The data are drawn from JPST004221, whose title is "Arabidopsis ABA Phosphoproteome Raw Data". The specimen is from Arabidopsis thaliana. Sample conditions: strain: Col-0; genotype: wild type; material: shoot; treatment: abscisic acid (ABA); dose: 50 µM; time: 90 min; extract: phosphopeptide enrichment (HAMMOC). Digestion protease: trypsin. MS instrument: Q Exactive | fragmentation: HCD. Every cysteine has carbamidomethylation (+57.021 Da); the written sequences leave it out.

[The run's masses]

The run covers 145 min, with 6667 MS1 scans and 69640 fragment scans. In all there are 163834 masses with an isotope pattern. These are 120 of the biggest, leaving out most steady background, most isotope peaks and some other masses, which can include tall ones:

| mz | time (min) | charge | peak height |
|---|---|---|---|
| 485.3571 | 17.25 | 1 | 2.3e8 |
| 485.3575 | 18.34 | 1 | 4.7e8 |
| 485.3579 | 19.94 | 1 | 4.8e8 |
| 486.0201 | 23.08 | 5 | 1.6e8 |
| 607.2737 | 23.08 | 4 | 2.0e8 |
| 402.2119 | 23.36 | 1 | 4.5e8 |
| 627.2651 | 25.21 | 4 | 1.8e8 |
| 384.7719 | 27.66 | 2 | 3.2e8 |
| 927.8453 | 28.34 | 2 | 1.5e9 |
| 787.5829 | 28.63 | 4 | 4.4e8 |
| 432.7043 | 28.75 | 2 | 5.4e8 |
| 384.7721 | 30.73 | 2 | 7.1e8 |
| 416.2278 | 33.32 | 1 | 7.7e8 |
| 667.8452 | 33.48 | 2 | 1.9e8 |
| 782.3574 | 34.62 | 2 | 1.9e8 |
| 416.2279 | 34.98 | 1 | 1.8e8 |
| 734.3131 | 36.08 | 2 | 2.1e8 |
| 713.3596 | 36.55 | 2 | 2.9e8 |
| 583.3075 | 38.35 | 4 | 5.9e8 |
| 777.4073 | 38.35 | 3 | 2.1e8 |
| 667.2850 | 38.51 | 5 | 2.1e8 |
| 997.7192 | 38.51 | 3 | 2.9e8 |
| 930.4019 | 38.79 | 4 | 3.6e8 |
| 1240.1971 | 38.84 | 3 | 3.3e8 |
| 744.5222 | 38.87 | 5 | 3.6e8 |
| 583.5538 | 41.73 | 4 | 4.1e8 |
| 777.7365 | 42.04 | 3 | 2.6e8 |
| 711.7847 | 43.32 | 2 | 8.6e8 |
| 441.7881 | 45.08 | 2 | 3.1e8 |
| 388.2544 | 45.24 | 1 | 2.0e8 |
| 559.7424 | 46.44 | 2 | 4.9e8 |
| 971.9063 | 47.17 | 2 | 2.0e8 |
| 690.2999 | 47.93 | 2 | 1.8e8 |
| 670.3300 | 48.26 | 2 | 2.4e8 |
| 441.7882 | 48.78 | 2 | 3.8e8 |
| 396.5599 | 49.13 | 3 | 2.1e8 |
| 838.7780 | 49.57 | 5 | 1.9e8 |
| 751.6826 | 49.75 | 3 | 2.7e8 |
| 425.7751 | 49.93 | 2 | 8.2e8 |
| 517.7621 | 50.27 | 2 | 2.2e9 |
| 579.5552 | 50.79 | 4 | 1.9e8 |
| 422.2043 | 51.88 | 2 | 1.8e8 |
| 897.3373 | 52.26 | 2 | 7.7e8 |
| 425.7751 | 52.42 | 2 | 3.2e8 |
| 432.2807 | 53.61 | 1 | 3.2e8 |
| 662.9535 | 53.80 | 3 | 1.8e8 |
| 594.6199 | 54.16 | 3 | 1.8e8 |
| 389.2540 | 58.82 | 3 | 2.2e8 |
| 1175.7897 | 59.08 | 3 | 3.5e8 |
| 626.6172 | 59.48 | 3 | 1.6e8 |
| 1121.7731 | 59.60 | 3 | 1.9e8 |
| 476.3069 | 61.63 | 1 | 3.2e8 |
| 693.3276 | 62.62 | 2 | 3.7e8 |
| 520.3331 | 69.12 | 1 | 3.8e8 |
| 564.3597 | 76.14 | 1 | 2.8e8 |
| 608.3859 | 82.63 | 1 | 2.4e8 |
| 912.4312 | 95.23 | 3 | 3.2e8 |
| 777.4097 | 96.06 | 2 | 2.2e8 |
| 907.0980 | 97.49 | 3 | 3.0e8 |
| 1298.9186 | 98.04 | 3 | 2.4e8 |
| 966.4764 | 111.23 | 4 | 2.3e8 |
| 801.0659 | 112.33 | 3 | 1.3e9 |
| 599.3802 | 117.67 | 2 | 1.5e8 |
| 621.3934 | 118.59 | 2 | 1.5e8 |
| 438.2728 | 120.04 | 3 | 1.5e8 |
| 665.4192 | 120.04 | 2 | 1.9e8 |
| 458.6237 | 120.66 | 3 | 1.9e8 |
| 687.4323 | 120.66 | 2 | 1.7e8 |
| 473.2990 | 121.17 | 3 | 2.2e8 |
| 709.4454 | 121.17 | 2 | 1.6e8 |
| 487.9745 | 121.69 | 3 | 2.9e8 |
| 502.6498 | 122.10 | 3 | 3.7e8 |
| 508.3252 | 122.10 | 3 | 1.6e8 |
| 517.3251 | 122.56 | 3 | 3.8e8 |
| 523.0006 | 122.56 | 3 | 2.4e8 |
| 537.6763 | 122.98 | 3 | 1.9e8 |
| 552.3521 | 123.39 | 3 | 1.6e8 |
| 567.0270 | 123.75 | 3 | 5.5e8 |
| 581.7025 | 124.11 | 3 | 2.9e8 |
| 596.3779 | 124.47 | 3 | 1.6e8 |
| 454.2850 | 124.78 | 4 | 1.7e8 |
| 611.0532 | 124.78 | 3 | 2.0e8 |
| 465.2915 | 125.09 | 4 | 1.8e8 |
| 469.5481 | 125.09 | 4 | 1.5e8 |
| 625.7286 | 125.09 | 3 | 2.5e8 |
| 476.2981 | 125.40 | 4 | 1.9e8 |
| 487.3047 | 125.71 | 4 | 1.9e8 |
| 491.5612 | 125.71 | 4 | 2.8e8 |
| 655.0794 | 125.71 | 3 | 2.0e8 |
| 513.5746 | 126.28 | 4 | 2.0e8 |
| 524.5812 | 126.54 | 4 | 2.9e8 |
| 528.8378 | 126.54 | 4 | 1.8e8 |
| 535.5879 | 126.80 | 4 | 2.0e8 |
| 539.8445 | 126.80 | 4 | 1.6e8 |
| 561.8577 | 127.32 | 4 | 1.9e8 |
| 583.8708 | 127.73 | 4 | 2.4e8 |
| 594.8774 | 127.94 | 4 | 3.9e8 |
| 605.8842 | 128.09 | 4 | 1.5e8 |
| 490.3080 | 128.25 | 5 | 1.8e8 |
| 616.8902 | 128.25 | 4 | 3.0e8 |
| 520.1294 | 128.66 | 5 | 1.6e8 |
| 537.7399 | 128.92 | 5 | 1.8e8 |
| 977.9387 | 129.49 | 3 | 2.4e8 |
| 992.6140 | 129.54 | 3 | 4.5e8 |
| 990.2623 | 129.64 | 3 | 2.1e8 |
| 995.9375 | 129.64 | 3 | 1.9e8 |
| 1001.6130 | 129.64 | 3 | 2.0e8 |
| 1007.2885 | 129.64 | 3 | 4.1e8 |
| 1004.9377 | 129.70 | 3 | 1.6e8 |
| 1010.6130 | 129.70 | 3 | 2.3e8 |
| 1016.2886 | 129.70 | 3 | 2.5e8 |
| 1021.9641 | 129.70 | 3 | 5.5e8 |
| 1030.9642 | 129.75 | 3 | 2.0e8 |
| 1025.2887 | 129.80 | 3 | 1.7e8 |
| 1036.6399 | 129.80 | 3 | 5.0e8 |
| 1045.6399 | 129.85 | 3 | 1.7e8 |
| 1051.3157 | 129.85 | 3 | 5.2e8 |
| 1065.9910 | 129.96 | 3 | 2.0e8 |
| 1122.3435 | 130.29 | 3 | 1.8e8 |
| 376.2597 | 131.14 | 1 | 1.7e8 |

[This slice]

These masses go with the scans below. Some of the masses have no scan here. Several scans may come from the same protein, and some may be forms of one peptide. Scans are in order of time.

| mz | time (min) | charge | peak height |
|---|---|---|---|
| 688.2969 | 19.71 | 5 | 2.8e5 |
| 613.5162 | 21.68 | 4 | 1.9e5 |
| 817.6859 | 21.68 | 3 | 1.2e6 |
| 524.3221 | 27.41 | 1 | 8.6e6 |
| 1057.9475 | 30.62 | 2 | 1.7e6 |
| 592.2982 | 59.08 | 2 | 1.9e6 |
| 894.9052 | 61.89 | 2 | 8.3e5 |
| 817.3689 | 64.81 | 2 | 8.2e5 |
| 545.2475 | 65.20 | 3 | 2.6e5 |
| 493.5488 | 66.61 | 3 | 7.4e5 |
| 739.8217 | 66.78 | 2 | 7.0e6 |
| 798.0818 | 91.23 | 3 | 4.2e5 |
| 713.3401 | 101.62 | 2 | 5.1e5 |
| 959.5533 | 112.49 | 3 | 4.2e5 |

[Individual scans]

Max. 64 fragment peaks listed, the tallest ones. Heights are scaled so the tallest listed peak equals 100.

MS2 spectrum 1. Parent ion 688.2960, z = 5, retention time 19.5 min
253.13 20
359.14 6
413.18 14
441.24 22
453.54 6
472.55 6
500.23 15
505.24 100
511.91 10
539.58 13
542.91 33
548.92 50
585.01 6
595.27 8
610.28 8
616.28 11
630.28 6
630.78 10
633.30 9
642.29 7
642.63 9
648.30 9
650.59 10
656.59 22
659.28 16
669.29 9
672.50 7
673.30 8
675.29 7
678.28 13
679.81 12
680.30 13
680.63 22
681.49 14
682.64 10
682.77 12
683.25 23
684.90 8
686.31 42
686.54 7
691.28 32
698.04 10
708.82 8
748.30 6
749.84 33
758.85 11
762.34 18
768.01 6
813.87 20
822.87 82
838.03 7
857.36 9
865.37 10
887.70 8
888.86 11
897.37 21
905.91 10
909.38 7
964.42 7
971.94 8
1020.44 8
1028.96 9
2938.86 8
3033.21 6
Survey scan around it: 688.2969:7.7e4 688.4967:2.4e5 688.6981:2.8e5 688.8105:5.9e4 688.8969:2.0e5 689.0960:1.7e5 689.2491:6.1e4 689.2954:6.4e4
Fragment assignments: 505.24 is y5 | 253.13 is y5 2+ | 633.30 is y6 +Q | 762.34 is y7 +E | 691.28 is y12 2+ | 748.30 is y13 2+ +N | 897.37 is y16 2+ +PSN | 857.36 is b7 | 630.28 is b10 2+ +HHQ | 679.81 is b11 2+ +V | 453.54 is b11 3+ | 472.55 is b12 3+ +G | 758.85 is b13 2+ +T | 822.87 is b14 2+ +Q | 548.92 is b14 3+ | 610.28 is b16 3+ +PS | 971.94 is b17 2+ +N | 648.30 is b17 3+ | 1028.96 is b18 2+ +N | 686.31 is b18 3+ | 441.24 is y5-CH4SO | 616.28 is y6-NH3 | 659.28 is y12-CH4SO 2+ | 682.77 is y12-NH3 2+ | 865.37 is y16-CH4SO 2+ | 888.86 is y16-NH3 2+ | 749.84 is b13-H2O 2+ | 813.87 is b14-H2O 2+ | 905.91 is b16-H2O 2+ | 1020.44 is b18-NH3 2+ | 684.90 is parent-NH3 5+ | 359.14 is internal PGM[Oxidation]G | 413.18 is internal PSNN | 630.78 is b10 2+ isotope
Call: GNHHHHHHHQVGTQPSNNPM[Dioxidation]NNMEQPGM[Oxidation]GK [20%]; or GNHHHHHHHQVGTQPSNNPMNNM[Dioxidation]EQPGM[Oxidation]GK [20%]; or anything else [60%]
Source protein: La-related protein 6B (LARP6B, O80567), if the peptide is right

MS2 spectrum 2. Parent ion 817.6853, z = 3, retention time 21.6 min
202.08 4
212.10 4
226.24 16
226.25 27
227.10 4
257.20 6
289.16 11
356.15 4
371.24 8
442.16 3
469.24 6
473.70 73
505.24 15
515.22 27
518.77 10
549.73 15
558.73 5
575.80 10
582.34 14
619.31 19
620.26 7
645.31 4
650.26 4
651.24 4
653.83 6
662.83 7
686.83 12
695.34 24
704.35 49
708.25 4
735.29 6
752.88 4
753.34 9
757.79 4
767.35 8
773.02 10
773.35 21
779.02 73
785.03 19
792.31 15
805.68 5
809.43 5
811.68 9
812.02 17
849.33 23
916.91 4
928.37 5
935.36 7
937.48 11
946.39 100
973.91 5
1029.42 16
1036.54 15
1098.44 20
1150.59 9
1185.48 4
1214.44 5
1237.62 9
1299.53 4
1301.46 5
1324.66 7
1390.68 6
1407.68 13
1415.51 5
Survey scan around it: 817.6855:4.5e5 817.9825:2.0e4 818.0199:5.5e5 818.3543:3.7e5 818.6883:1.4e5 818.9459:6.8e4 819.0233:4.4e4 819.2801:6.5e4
Fragment assignments: 289.16 is y2 +NR | 505.24 is y4 +SE | 620.26 is y5 +D | 735.29 is y6 +D | 792.31 is y7 +G | 849.33 is y8 +G | 946.39 is y9 +P | 473.70 is y9 2+ | 1214.44 is y11 +ST[Phospho] | 1301.46 is y12 +S | 651.24 is y12 2+ | 1415.51 is y13 +N | 708.25 is y13 2+ | 757.79 is y14 2+ +V | 935.36 is y17 2+ +PEE | 257.20 is b2 +KK | 371.24 is b3 +N | 582.34 is b5 +PN | 937.48 is b8 +PEE | 469.24 is b8 2+ | 1036.54 is b9 +V | 518.77 is b9 2+ | 1150.59 is b10 +N | 575.80 is b10 2+ | 1237.62 is b11 +S | 619.31 is b11 2+ | 1324.66 is b12 +S | 662.83 is b12 2+ | 753.34 is b13 2+ +T[Phospho] | 973.91 is b18 2+ | 928.37 is y9-H2O | 1029.42 is y10-H3PO4 | 515.22 is y10-H3PO4 2+ | 558.73 is y11-H3PO4 2+ | 653.83 is b12-H2O 2+ | 1407.68 is b13-H3PO4 | 704.35 is b13-H3PO4 2+ | 752.88 is b14-H3PO4 2+ | 785.03 is parent-H3PO4 3+ | 811.68 is parent-H2O 3+ | 812.02 is parent-NH3 3+ | 202.08 is internal NS | 212.10 is internal NP | 227.10 is internal PE | 356.15 is internal PEE | 442.16 is internal PGGDD
Call: KKNPNPEEVNSST[Phospho]PGGDDSENR [99%]
Source protein: B3 domain-containing protein REM19 (REM19, Q9XIB5)

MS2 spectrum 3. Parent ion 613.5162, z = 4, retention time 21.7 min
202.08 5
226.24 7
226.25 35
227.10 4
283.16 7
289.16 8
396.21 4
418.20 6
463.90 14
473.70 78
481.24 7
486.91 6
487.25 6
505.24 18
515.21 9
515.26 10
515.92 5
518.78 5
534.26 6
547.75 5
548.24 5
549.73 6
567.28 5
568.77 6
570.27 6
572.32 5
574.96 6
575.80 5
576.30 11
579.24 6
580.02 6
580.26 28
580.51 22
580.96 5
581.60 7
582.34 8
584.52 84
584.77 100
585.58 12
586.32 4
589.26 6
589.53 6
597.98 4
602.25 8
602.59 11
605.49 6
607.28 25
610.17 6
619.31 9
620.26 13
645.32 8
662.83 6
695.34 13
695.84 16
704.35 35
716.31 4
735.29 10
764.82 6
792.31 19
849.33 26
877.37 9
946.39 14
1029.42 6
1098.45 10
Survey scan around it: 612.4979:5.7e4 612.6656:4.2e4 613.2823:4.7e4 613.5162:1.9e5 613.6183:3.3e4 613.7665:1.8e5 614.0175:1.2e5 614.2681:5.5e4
Same neutral mass as scan 2, at another charge and at about the same time. Recurring here: scan 2's y2, y4, y5, y6, y7, y8, y9 and y9 2+.
Fragment assignments: 289.16 is y2 +NR | 418.20 is y3 +E | 505.24 is y4 +S | 620.26 is y5 +D | 735.29 is y6 +D | 792.31 is y7 +G | 849.33 is y8 +G | 946.39 is y9 +P | 473.70 is y9 2+ | 582.34 is b5 | 518.78 is b9 2+ | 575.80 is b10 2+ +N | 619.31 is b11 2+ +S | 662.83 is b12 2+ +S | 602.25 is y5-H2O | 1029.42 is y10-H3PO4 | 515.21 is y10-H3PO4 2+ | 283.16 is b5-NH3 2+ | 396.21 is b7-NH3 2+ | 567.28 is b10-NH3 2+ | 704.35 is b13-H3PO4 2+
Call: KKNPNPEEVNSST[Phospho]PGGDDSENR [98%]
Source protein: B3 domain-containing protein REM19 (REM19, Q9XIB5)

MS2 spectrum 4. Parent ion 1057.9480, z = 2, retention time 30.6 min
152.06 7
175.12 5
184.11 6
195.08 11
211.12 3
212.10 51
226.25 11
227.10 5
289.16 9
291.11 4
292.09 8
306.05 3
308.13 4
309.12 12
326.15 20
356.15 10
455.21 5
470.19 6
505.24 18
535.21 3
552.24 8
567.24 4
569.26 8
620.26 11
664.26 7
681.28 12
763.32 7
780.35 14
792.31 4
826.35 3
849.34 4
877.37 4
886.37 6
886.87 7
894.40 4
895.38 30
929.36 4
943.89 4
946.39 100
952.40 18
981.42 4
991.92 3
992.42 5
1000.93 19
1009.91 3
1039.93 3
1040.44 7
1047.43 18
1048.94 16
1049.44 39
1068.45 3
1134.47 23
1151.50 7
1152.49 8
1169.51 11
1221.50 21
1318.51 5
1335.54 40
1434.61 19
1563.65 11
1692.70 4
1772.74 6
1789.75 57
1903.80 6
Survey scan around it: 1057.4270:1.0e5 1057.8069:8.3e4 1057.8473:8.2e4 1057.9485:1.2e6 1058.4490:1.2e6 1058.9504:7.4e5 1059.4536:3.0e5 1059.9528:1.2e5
Relative to scan 2, this peptide measures about 336.15 Da lighter. The peaks in common include that scan's y2, y4, y5, y7, y8 and y9.
Fragment assignments: 175.12 is y1 +R | 289.16 is y2 +N | 505.24 is y4 +SE | 620.26 is y5 +D | 792.31 is y7 +GD | 849.34 is y8 +G | 946.39 is y9 +P | 1047.43 is y10 +T | 1134.47 is y11 +S | 1221.50 is y12 +S | 1335.54 is y13 +N | 1434.61 is y14 +V | 1563.65 is y15 +E | 1692.70 is y16 +E | 1789.75 is y17 +P | 895.38 is y17 2+ | 1903.80 is y18 +N | 952.40 is y18 2+ | 1000.93 is y19 2+ +P | 212.10 is b2 +NP | 326.15 is b3 +N | 552.24 is b5 +PE | 681.28 is b6 +E | 780.35 is b7 +V | 894.40 is b8 +N | 981.42 is b9 +S | 1068.45 is b10 +S | 1169.51 is b11 +T | 929.36 is y9-NH3 | 1318.51 is y13-NH3 | 1772.74 is y17-NH3 | 886.37 is y17-H2O 2+ | 886.87 is y17-NH3 2+ | 943.89 is y18-NH3 2+ | 991.92 is y19-H2O 2+ | 992.42 is y19-NH3 2+ | 195.08 is b2-NH3 | 308.13 is b3-H2O | 309.12 is b3-NH3 | 535.21 is b5-NH3 | 664.26 is b6-NH3 | 763.32 is b7-NH3 | 877.37 is b8-NH3 | 1151.50 is b11-H2O | 184.11 is a2 | 1048.94 is parent-H2O 2+ | 1049.44 is parent-NH3 2+ | 227.10 is internal PE | 356.15 is internal PEE | 455.21 is internal PEEV | 470.19 is internal NPEE | 567.24 is internal PNPEE | 569.26 is internal PEEVN | 1152.49 is b11-H2O isotope
Call: NPNPEEVNSSTPGGDDSENR [99%]
Source protein: B3 domain-containing protein REM19 (REM19, Q9XIB5)

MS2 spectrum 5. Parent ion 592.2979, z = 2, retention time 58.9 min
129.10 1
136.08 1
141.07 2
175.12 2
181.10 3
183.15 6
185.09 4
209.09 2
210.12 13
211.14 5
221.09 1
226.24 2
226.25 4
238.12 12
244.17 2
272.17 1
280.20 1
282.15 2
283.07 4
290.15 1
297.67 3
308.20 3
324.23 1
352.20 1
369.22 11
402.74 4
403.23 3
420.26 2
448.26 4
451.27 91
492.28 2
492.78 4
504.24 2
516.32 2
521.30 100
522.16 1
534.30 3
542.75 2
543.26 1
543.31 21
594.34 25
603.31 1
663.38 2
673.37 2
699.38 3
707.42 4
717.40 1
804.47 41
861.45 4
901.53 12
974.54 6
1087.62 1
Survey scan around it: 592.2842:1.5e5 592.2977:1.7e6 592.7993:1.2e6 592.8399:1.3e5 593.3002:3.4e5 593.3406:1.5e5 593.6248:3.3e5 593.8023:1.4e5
Fragment assignments: 175.12 is y1 +R | 272.17 is y2 +P | 369.22 is y3 +P | 594.34 is y5 +PQ | 297.67 is y5 2+ | 707.42 is y6 +L | 804.47 is y7 +P | 402.74 is y7 2+ | 901.53 is y8 +P | 451.27 is y8 2+ | 283.07 is b2 +TT[Phospho] | 352.20 is y3-NH3 | 492.78 is y9-H3PO4 2+ | 185.09 is b2-H3PO4 | 282.15 is b3-H3PO4 | 492.28 is b5-H3PO4 | 543.31 is parent-H3PO4 2+ | 183.15 is internal PL-CO | 211.14 is internal PL | 308.20 is internal PPL
Call: TT[Phospho]PPLPQPPR [95%]
Source protein: La-related protein 6B (LARP6B, O80567)

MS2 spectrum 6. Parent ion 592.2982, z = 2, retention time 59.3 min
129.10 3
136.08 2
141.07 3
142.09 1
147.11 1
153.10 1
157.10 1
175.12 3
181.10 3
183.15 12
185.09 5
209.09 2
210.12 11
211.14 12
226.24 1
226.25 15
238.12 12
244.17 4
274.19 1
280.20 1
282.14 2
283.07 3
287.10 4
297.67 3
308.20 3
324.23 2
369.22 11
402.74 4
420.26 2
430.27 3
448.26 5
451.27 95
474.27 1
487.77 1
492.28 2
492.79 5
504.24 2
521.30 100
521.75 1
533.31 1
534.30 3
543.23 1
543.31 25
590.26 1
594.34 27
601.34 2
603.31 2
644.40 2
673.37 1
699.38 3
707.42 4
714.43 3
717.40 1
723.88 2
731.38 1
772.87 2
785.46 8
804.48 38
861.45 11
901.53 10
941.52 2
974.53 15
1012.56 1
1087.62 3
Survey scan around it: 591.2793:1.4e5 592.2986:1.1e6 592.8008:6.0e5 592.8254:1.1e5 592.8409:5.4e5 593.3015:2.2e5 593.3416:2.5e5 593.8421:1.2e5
Same precursor as scan 5 and at about the same time. Shared peaks include scan 5's y3, y5, y5 2+, y6, y7, y7 2+, y8 and y8 2+.
Fragment assignments: 175.12 is y1 +R | 369.22 is y3 +PP | 594.34 is y5 +PQ | 297.67 is y5 2+ | 707.42 is y6 +L | 804.48 is y7 +P | 402.74 is y7 2+ | 901.53 is y8 +P | 451.27 is y8 2+ | 283.07 is b2 +TT[Phospho] | 590.26 is b5 +PPL | 492.79 is y9-H3PO4 2+ | 185.09 is b2-H3PO4 | 282.14 is b3-H3PO4 | 492.28 is b5-H3PO4 | 717.40 is b7-H3PO4 | 543.31 is parent-H3PO4 2+ | 183.15 is internal PL-CO | 211.14 is internal PL | 308.20 is internal PPL | 533.31 is internal PPLPQ
Call: TT[Phospho]PPLPQPPR [95%]
Source protein: La-related protein 6B (LARP6B, O80567)

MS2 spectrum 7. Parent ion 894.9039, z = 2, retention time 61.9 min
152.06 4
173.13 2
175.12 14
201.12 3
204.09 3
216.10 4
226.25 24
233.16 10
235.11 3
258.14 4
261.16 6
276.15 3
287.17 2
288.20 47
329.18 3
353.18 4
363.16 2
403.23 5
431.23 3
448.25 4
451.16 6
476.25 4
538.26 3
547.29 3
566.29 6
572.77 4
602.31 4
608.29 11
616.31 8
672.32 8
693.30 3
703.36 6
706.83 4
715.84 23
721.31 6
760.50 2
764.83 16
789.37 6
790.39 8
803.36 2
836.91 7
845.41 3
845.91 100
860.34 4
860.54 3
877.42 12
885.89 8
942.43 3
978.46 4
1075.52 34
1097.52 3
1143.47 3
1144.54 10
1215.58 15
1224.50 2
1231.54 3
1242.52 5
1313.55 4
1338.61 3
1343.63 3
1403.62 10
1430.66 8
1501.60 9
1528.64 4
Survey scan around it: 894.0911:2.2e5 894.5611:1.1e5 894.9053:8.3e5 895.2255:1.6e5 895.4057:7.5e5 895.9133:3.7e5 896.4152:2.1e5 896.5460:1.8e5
Fragment assignments: 175.12 is y1 +R | 288.20 is y2 +I | 403.23 is y3 +D | 566.29 is y4 +Y | 703.36 is y5 +H | 790.39 is y6 +S | 877.42 is y7 +S | 978.46 is y8 +T | 1075.52 is y9 +P | 538.26 is y9 2+ | 1242.52 is y10 +S[Phospho] | 1313.55 is y11 +A | 721.31 is y13 2+ +GA | 1528.64 is y14 +S | 764.83 is y14 2+ | 261.16 is b2 +LF | 476.25 is b5 +SGA | 547.29 is b6 +A | 1501.60 is b14 | 1144.54 is y10-H3PO4 | 1224.50 is y10-H2O | 572.77 is y10-H3PO4 2+ | 1215.58 is y11-H3PO4 | 608.29 is y11-H3PO4 2+ | 1343.63 is y13-H3PO4 | 672.32 is y13-H3PO4 2+ | 1430.66 is y14-H3PO4 | 715.84 is y14-H3PO4 2+ | 789.37 is y15-H3PO4 2+ | 616.31 is b7-H3PO4 | 1403.62 is b14-H3PO4 | 233.16 is a2 | 448.25 is a5 | 845.91 is parent-H3PO4 2+ | 885.89 is parent-H2O 2+ | 216.10 is internal SGA | 235.11 is internal FS | 363.16 is internal FSGA
Call: LFSGAAS[Phospho]PTSSHYDIR [99%]
Source protein: hypothetical protein (At1g56080, A0A654EKM8)

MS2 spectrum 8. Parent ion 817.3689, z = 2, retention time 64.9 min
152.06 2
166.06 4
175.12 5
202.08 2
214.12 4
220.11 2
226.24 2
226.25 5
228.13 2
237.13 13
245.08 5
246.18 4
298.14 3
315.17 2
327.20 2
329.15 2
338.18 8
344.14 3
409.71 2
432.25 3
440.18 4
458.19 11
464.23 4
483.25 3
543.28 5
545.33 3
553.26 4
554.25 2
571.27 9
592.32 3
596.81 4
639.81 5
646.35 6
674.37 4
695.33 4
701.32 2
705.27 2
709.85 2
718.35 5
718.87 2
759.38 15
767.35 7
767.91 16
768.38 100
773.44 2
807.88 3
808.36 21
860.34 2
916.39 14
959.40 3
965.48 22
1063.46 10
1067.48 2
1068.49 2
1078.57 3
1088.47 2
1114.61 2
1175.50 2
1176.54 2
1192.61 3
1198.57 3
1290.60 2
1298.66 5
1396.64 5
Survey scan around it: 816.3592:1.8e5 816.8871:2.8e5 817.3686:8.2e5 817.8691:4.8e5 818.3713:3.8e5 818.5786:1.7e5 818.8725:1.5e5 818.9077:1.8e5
Fragment assignments: 175.12 is y1 +R | 338.18 is y2 +Y | 916.39 is y7 | 1063.46 is y8 +F | 1176.54 is y9 +I | 1290.60 is y10 +N | 695.33 is y11 2+ +V | 245.08 is b2 +ED | 344.14 is b3 +V | 458.19 is b4 +N | 571.27 is b5 +I | 464.23 is y4-H3PO4 | 592.32 is y5-H3PO4 | 409.71 is y7-H3PO4 2+ | 965.48 is y8-H3PO4 | 483.25 is y8-H3PO4 2+ | 1078.57 is y9-H3PO4 | 1192.61 is y10-H3PO4 | 596.81 is y10-H3PO4 2+ | 646.35 is y11-H3PO4 2+ | 440.18 is b4-H2O | 553.26 is b5-H2O | 554.25 is b5-NH3 | 701.32 is b6-NH3 | 1198.57 is b11-H3PO4 | 543.28 is a5 | 768.38 is parent-H3PO4 2+ | 808.36 is parent-H2O 2+ | 214.12 is internal VN | 228.13 is internal NI | 315.17 is internal EKG | 327.20 is internal VNI | 329.15 is internal DVN
Call: EDVNIFPEKGS[Phospho]YR [99%]
Source protein: ATPase 1, plasma membrane-type (AHA1, P20649)

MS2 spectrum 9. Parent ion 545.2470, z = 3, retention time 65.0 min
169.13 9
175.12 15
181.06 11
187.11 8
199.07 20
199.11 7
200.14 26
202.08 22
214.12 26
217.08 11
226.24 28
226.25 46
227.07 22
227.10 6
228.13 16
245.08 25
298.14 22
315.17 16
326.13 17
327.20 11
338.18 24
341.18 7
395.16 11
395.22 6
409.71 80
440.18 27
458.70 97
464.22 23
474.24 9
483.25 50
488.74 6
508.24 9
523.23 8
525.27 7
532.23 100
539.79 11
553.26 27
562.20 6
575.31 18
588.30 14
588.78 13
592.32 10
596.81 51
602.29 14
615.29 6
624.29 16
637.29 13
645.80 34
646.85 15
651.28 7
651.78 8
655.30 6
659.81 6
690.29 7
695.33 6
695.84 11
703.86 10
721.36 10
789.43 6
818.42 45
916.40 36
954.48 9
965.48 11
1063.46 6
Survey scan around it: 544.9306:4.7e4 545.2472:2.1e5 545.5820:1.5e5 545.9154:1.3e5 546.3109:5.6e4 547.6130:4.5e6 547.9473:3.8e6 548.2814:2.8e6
Same neutral mass as scan 8, at another charge and at about the same time. Recurring here: that scan's b2, y1, y2, y7, y8 and y11 2+.
Fragment assignments: 175.12 is y1 +R | 338.18 is y2 +Y | 562.20 is y4 +GS[Phospho] | 690.29 is y5 +K | 916.40 is y7 +PE | 458.70 is y7 2+ | 1063.46 is y8 +F | 532.23 is y8 2+ | 588.78 is y9 2+ +I | 645.80 is y10 2+ +N | 695.33 is y11 2+ +V | 245.08 is b2 +ED | 464.22 is y4-H3PO4 | 592.32 is y5-H3PO4 | 721.36 is y6-H3PO4 | 818.42 is y7-H3PO4 | 409.71 is y7-H3PO4 2+ | 965.48 is y8-H3PO4 | 483.25 is y8-H3PO4 2+ | 523.23 is y8-H2O 2+ | 539.79 is y9-H3PO4 2+ | 596.81 is y10-H3PO4 2+ | 637.29 is y10-NH3 2+ | 703.86 is y12-H3PO4 2+ | 227.07 is b2-H2O | 326.13 is b3-H2O | 440.18 is b4-H2O | 553.26 is b5-H2O | 217.08 is a2 | 199.11 is internal PE-CO | 200.14 is internal NI-CO | 214.12 is internal VN | 227.10 is internal PE | 228.13 is internal NI | 315.17 is internal EKG | 327.20 is internal VNI
Call: EDVNIFPEKGS[Phospho]YR [99%]
Source protein: ATPase 1, plasma membrane-type (AHA1, P20649)

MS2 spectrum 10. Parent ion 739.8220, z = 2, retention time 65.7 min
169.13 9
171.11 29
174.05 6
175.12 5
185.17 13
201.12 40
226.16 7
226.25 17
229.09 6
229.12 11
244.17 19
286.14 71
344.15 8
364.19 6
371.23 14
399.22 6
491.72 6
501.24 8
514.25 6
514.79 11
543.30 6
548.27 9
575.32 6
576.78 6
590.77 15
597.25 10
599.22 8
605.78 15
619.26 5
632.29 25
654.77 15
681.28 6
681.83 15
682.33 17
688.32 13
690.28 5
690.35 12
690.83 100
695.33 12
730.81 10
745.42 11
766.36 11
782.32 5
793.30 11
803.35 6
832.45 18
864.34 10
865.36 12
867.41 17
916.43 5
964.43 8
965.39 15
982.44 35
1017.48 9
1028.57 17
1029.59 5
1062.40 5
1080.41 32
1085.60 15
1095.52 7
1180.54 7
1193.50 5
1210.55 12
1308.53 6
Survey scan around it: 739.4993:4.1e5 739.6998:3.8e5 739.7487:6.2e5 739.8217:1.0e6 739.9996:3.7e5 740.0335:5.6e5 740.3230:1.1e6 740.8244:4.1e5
Fragment assignments: 599.22 is y4 | 793.30 is y6 +GH | 864.34 is y7 +A | 965.39 is y8 +T | 1080.41 is y9 +D | 1193.50 is y10 +I | 597.25 is y10 2+ | 1308.53 is y11 +D | 654.77 is y11 2+ | 171.11 is b2 +GL | 286.14 is b3 +D | 399.22 is b4 +I | 514.25 is b5 +D | 1017.48 is b10 | 1180.54 is b11 +Y | 590.77 is b11 2+ | 681.28 is b12 2+ +T[Phospho] | 201.12 is y2-H3PO4 | 364.19 is y3-H3PO4 | 501.24 is y4-H3PO4 | 695.33 is y6-H3PO4 | 766.36 is y7-H3PO4 | 867.41 is y8-H3PO4 | 982.44 is y9-H3PO4 | 1062.40 is y9-H2O | 491.72 is y9-H3PO4 2+ | 1095.52 is y10-H3PO4 | 548.27 is y10-H3PO4 2+ | 1210.55 is y11-H3PO4 | 605.78 is y11-H3PO4 2+ | 632.29 is b12-H3PO4 2+ | 371.23 is a4 | 690.83 is parent-H3PO4 2+ | 730.81 is parent-H2O 2+ | 229.12 is internal LD | 344.15 is internal DID
Call: GLDIDTAGHHYT[Phospho]V [99%]
Source protein: ATPase 1, plasma membrane-type (AHA1, P20649)

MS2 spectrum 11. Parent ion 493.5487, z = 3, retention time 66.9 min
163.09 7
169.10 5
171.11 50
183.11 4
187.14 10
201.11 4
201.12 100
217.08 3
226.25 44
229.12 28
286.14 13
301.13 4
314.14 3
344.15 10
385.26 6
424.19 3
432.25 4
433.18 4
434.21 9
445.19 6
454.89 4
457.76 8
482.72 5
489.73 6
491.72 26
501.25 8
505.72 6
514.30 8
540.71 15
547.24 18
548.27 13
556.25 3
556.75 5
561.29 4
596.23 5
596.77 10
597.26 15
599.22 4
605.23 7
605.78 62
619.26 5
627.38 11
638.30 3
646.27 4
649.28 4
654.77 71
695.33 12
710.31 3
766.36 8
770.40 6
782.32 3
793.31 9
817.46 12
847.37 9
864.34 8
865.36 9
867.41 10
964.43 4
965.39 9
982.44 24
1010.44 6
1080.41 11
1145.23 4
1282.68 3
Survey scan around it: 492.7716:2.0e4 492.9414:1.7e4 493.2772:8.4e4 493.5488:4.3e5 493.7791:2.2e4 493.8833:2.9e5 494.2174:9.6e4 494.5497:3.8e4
The same neutral mass as scan 10, at another charge. The peaks in common include scan 10's b3, y4, y6, y7, y8, y9, y10 2+ and y11 2+.
Fragment assignments: 599.22 is y4 | 793.31 is y6 +GH | 864.34 is y7 +A | 965.39 is y8 +T | 1080.41 is y9 +D | 540.71 is y9 2+ | 597.26 is y10 2+ +I | 654.77 is y11 2+ +D | 171.11 is b2 +GL | 286.14 is b3 +D | 201.12 is y2-H3PO4 | 501.25 is y4-H3PO4 | 638.30 is y5-H3PO4 | 695.33 is y6-H3PO4 | 766.36 is y7-H3PO4 | 867.41 is y8-H3PO4 | 434.21 is y8-H3PO4 2+ | 982.44 is y9-H3PO4 | 491.72 is y9-H3PO4 2+ | 548.27 is y10-H3PO4 2+ | 605.78 is y11-H3PO4 2+ | 217.08 is internal DT | 229.12 is internal LD | 301.13 is internal HY | 344.15 is internal DID | 445.19 is internal DIDT
Call: GLDIDTAGHHYT[Phospho]V [99%]
Source protein: ATPase 1, plasma membrane-type (AHA1, P20649)

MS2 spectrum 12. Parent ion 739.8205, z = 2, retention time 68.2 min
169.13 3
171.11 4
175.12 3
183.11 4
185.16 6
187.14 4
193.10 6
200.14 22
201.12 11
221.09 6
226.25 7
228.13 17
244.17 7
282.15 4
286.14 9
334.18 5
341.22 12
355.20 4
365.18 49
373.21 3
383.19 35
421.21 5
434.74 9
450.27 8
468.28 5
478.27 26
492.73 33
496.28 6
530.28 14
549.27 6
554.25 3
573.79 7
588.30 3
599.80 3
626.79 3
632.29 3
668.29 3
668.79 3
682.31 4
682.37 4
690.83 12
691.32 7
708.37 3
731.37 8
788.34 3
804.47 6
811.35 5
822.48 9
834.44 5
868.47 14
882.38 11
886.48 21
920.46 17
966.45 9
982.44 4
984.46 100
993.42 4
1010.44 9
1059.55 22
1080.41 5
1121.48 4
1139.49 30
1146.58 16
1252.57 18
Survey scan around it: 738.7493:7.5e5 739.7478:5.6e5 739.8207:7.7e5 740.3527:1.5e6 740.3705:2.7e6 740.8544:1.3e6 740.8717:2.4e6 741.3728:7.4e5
The same neutral mass as scan 11, at another charge. Shared peaks include that scan's b2, b3 and y9.
Fragment assignments: 1080.41 is y9 | 171.11 is b2 +GL | 286.14 is b3 +D | 201.12 is y2-H3PO4 | 982.44 is y9-H3PO4 | 632.29 is b12-H3PO4 2+ | 690.83 is parent-H3PO4 2+
Call: GLDIDTAGHHYT[Phospho]V [65%]; or GLDIDT[Phospho]AGHHYTV [25%]
Source protein: ATPase 1, plasma membrane-type (AHA1, P20649)
Probably mixed in: NLIEQAEQDYEK, 2+, precursor 740.35. Ions: 228.13 is b2 | 341.22 is b3 | 554.25 is y4 | 682.31 is y5 | 811.35 is y6 | 882.38 is y7 | 1010.44 is y8 | 1139.49 is y9 | 1252.57 is y10

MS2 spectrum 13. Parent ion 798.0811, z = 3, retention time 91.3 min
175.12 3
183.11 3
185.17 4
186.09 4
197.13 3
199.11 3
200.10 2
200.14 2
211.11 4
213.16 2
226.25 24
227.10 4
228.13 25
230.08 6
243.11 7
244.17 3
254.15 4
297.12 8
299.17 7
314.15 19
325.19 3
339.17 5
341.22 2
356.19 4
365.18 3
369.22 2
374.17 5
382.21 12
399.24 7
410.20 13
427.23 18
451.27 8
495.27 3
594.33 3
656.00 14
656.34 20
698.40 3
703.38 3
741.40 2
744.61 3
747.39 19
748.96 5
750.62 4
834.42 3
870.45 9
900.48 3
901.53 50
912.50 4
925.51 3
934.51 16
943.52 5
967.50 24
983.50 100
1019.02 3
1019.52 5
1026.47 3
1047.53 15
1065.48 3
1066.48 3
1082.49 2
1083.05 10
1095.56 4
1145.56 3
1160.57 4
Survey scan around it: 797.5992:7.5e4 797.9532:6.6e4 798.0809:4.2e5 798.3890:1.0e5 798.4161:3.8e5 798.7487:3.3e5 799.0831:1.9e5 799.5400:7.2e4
Relative to scan 6, the neutral mass is about 1208.64 Da heavier. The peaks in common include that scan's y1, y3, y5, y8 and y8 2+.
Fragment assignments: 175.12 is y1 +R | 369.22 is y3 +PP | 594.33 is y5 +PQ | 901.53 is y8 +PPL | 451.27 is y8 2+ | 747.39 is y13 2+ | 870.45 is y15 2+ +FV | 983.50 is y17 2+ +PE | 1019.02 is y18 2+ +A | 1047.53 is y19 2+ +G | 1083.05 is y20 2+ +A | 228.13 is b2 +LN | 299.17 is b3 +A | 356.19 is b4 +G | 427.23 is b5 +A | 698.40 is y13-H3PO4 2+ | 934.51 is y17-H3PO4 2+ | 211.11 is b2-NH3 | 339.17 is b4-NH3 | 410.20 is b5-NH3 | 200.14 is a2 | 399.24 is a5 | 186.09 is internal NA | 197.13 is internal VP | 199.11 is internal PE-CO | 200.10 is internal AGA | 227.10 is internal PE | 243.11 is internal NAG | 254.15 is internal VPG | 314.15 is internal NAGA | 374.17 is internal PEF | 1019.52 is y18 2+ isotope
Call: LNAGAPEFVPGRTT[Phospho]PPLPQPPR [75%]; or LNAGAPEFVPGRT[Phospho]TPPLPQPPR [15%]
Source protein: La-related protein 6B (LARP6B, O80567)

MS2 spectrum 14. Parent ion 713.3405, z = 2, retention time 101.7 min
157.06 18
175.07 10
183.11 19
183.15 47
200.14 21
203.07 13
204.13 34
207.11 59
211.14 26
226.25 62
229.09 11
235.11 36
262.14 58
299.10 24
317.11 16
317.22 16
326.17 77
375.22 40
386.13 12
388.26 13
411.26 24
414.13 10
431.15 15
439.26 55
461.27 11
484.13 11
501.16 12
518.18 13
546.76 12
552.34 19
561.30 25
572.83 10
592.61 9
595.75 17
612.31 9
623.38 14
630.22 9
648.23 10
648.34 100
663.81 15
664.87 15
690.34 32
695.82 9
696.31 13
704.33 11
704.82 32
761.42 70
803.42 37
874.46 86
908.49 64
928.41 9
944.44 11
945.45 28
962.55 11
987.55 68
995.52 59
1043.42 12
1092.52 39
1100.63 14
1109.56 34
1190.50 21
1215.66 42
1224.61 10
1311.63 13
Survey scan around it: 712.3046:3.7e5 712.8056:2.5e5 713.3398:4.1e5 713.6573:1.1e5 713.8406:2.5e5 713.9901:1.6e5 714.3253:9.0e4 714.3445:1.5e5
Fragment assignments: 262.14 is y2 +DK | 375.22 is y3 +I | 561.30 is y4 +W | 648.34 is y5 +S | 761.42 is y6 +I | 908.49 is y7 +F | 995.52 is y8 +S | 1109.56 is y9 +N | 612.31 is y10 2+ +N | 203.07 is b2 +N[Deamidated]S | 317.11 is b3 +N | 431.15 is b4 +N | 518.18 is b5 +S | 299.10 is b3-H2O | 414.13 is b4-NH3 | 501.16 is b5-NH3 | 648.23 is b6-NH3 | 175.07 is a2 | 704.33 is parent-H2O 2+ | 704.82 is parent-NH3 2+
Call: N[Deamidated]SNNSFISWIDK [95%]
Source protein: 3-oxo-Delta(4,5)-steroid 5-beta-reductase (VEP1, Q9STX2)

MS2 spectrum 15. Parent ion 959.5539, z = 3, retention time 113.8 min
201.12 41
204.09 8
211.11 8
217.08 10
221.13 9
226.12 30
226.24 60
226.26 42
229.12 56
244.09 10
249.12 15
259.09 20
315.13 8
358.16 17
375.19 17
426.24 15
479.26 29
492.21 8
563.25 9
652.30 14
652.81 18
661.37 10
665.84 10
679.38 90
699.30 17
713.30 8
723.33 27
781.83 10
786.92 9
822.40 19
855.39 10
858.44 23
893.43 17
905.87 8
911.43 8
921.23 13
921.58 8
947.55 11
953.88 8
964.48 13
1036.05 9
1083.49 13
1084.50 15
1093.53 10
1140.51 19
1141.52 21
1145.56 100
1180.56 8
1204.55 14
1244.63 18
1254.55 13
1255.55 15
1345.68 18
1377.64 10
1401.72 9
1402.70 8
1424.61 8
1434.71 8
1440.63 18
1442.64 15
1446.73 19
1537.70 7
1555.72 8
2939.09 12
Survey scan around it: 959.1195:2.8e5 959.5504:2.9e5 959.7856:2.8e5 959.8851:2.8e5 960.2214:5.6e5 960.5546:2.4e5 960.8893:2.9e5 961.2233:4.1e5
Fragment assignments: no assignments
Call: unidentified

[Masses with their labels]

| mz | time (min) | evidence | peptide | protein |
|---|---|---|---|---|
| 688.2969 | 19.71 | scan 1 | GNHHHHHHHQVGTQPSNNPM[Dioxidation]NNMEQPGM[Oxidation]GK (only a guess) | LARP6B, if the peptide is right |
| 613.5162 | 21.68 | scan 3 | KKNPNPEEVNSST[Phospho]PGGDDSENR | REM19 |
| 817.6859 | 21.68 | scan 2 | KKNPNPEEVNSST[Phospho]PGGDDSENR | REM19 |
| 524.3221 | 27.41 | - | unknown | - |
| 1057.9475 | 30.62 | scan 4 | NPNPEEVNSSTPGGDDSENR | REM19 |
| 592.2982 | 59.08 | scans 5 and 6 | TT[Phospho]PPLPQPPR | LARP6B |
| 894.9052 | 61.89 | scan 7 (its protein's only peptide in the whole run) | LFSGAAS[Phospho]PTSSHYDIR | hypothetical protein (A0A654EKM8) (rests on one peptide) |
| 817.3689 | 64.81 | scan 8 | EDVNIFPEKGS[Phospho]YR | AHA1 |
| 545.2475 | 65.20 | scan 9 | EDVNIFPEKGS[Phospho]YR | AHA1 |
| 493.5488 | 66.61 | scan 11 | GLDIDTAGHHYT[Phospho]V | AHA1 |
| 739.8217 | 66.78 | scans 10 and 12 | GLDIDTAGHHYT[Phospho]V | AHA1 |
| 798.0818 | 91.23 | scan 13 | LNAGAPEFVPGRTT[Phospho]PPLPQPPR (site uncertain) | LARP6B |
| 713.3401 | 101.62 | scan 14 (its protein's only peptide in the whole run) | N[Deamidated]SNNSFISWIDK | VEP1 (rests on one peptide) |
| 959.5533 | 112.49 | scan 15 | unknown | - |

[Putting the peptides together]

- Scans 2, 3 and 4: 2 peptides of B3 domain-containing protein REM19 (REM19, Q9XIB5). These scans cover residues 72-93 of its 226 residues.
- Scans 5, 6 and 13: 2 peptides of La-related protein 6B (LARP6B, O80567). These scans cover residues 49-70 of its 545 residues. Scan 1 may belong here too.
- Scans 8, 9, 10, 11 and 12: 2 peptides of ATPase 1, plasma membrane-type (AHA1, P20649). These scans cover residues 889-901 and 937-949 of its 949 residues.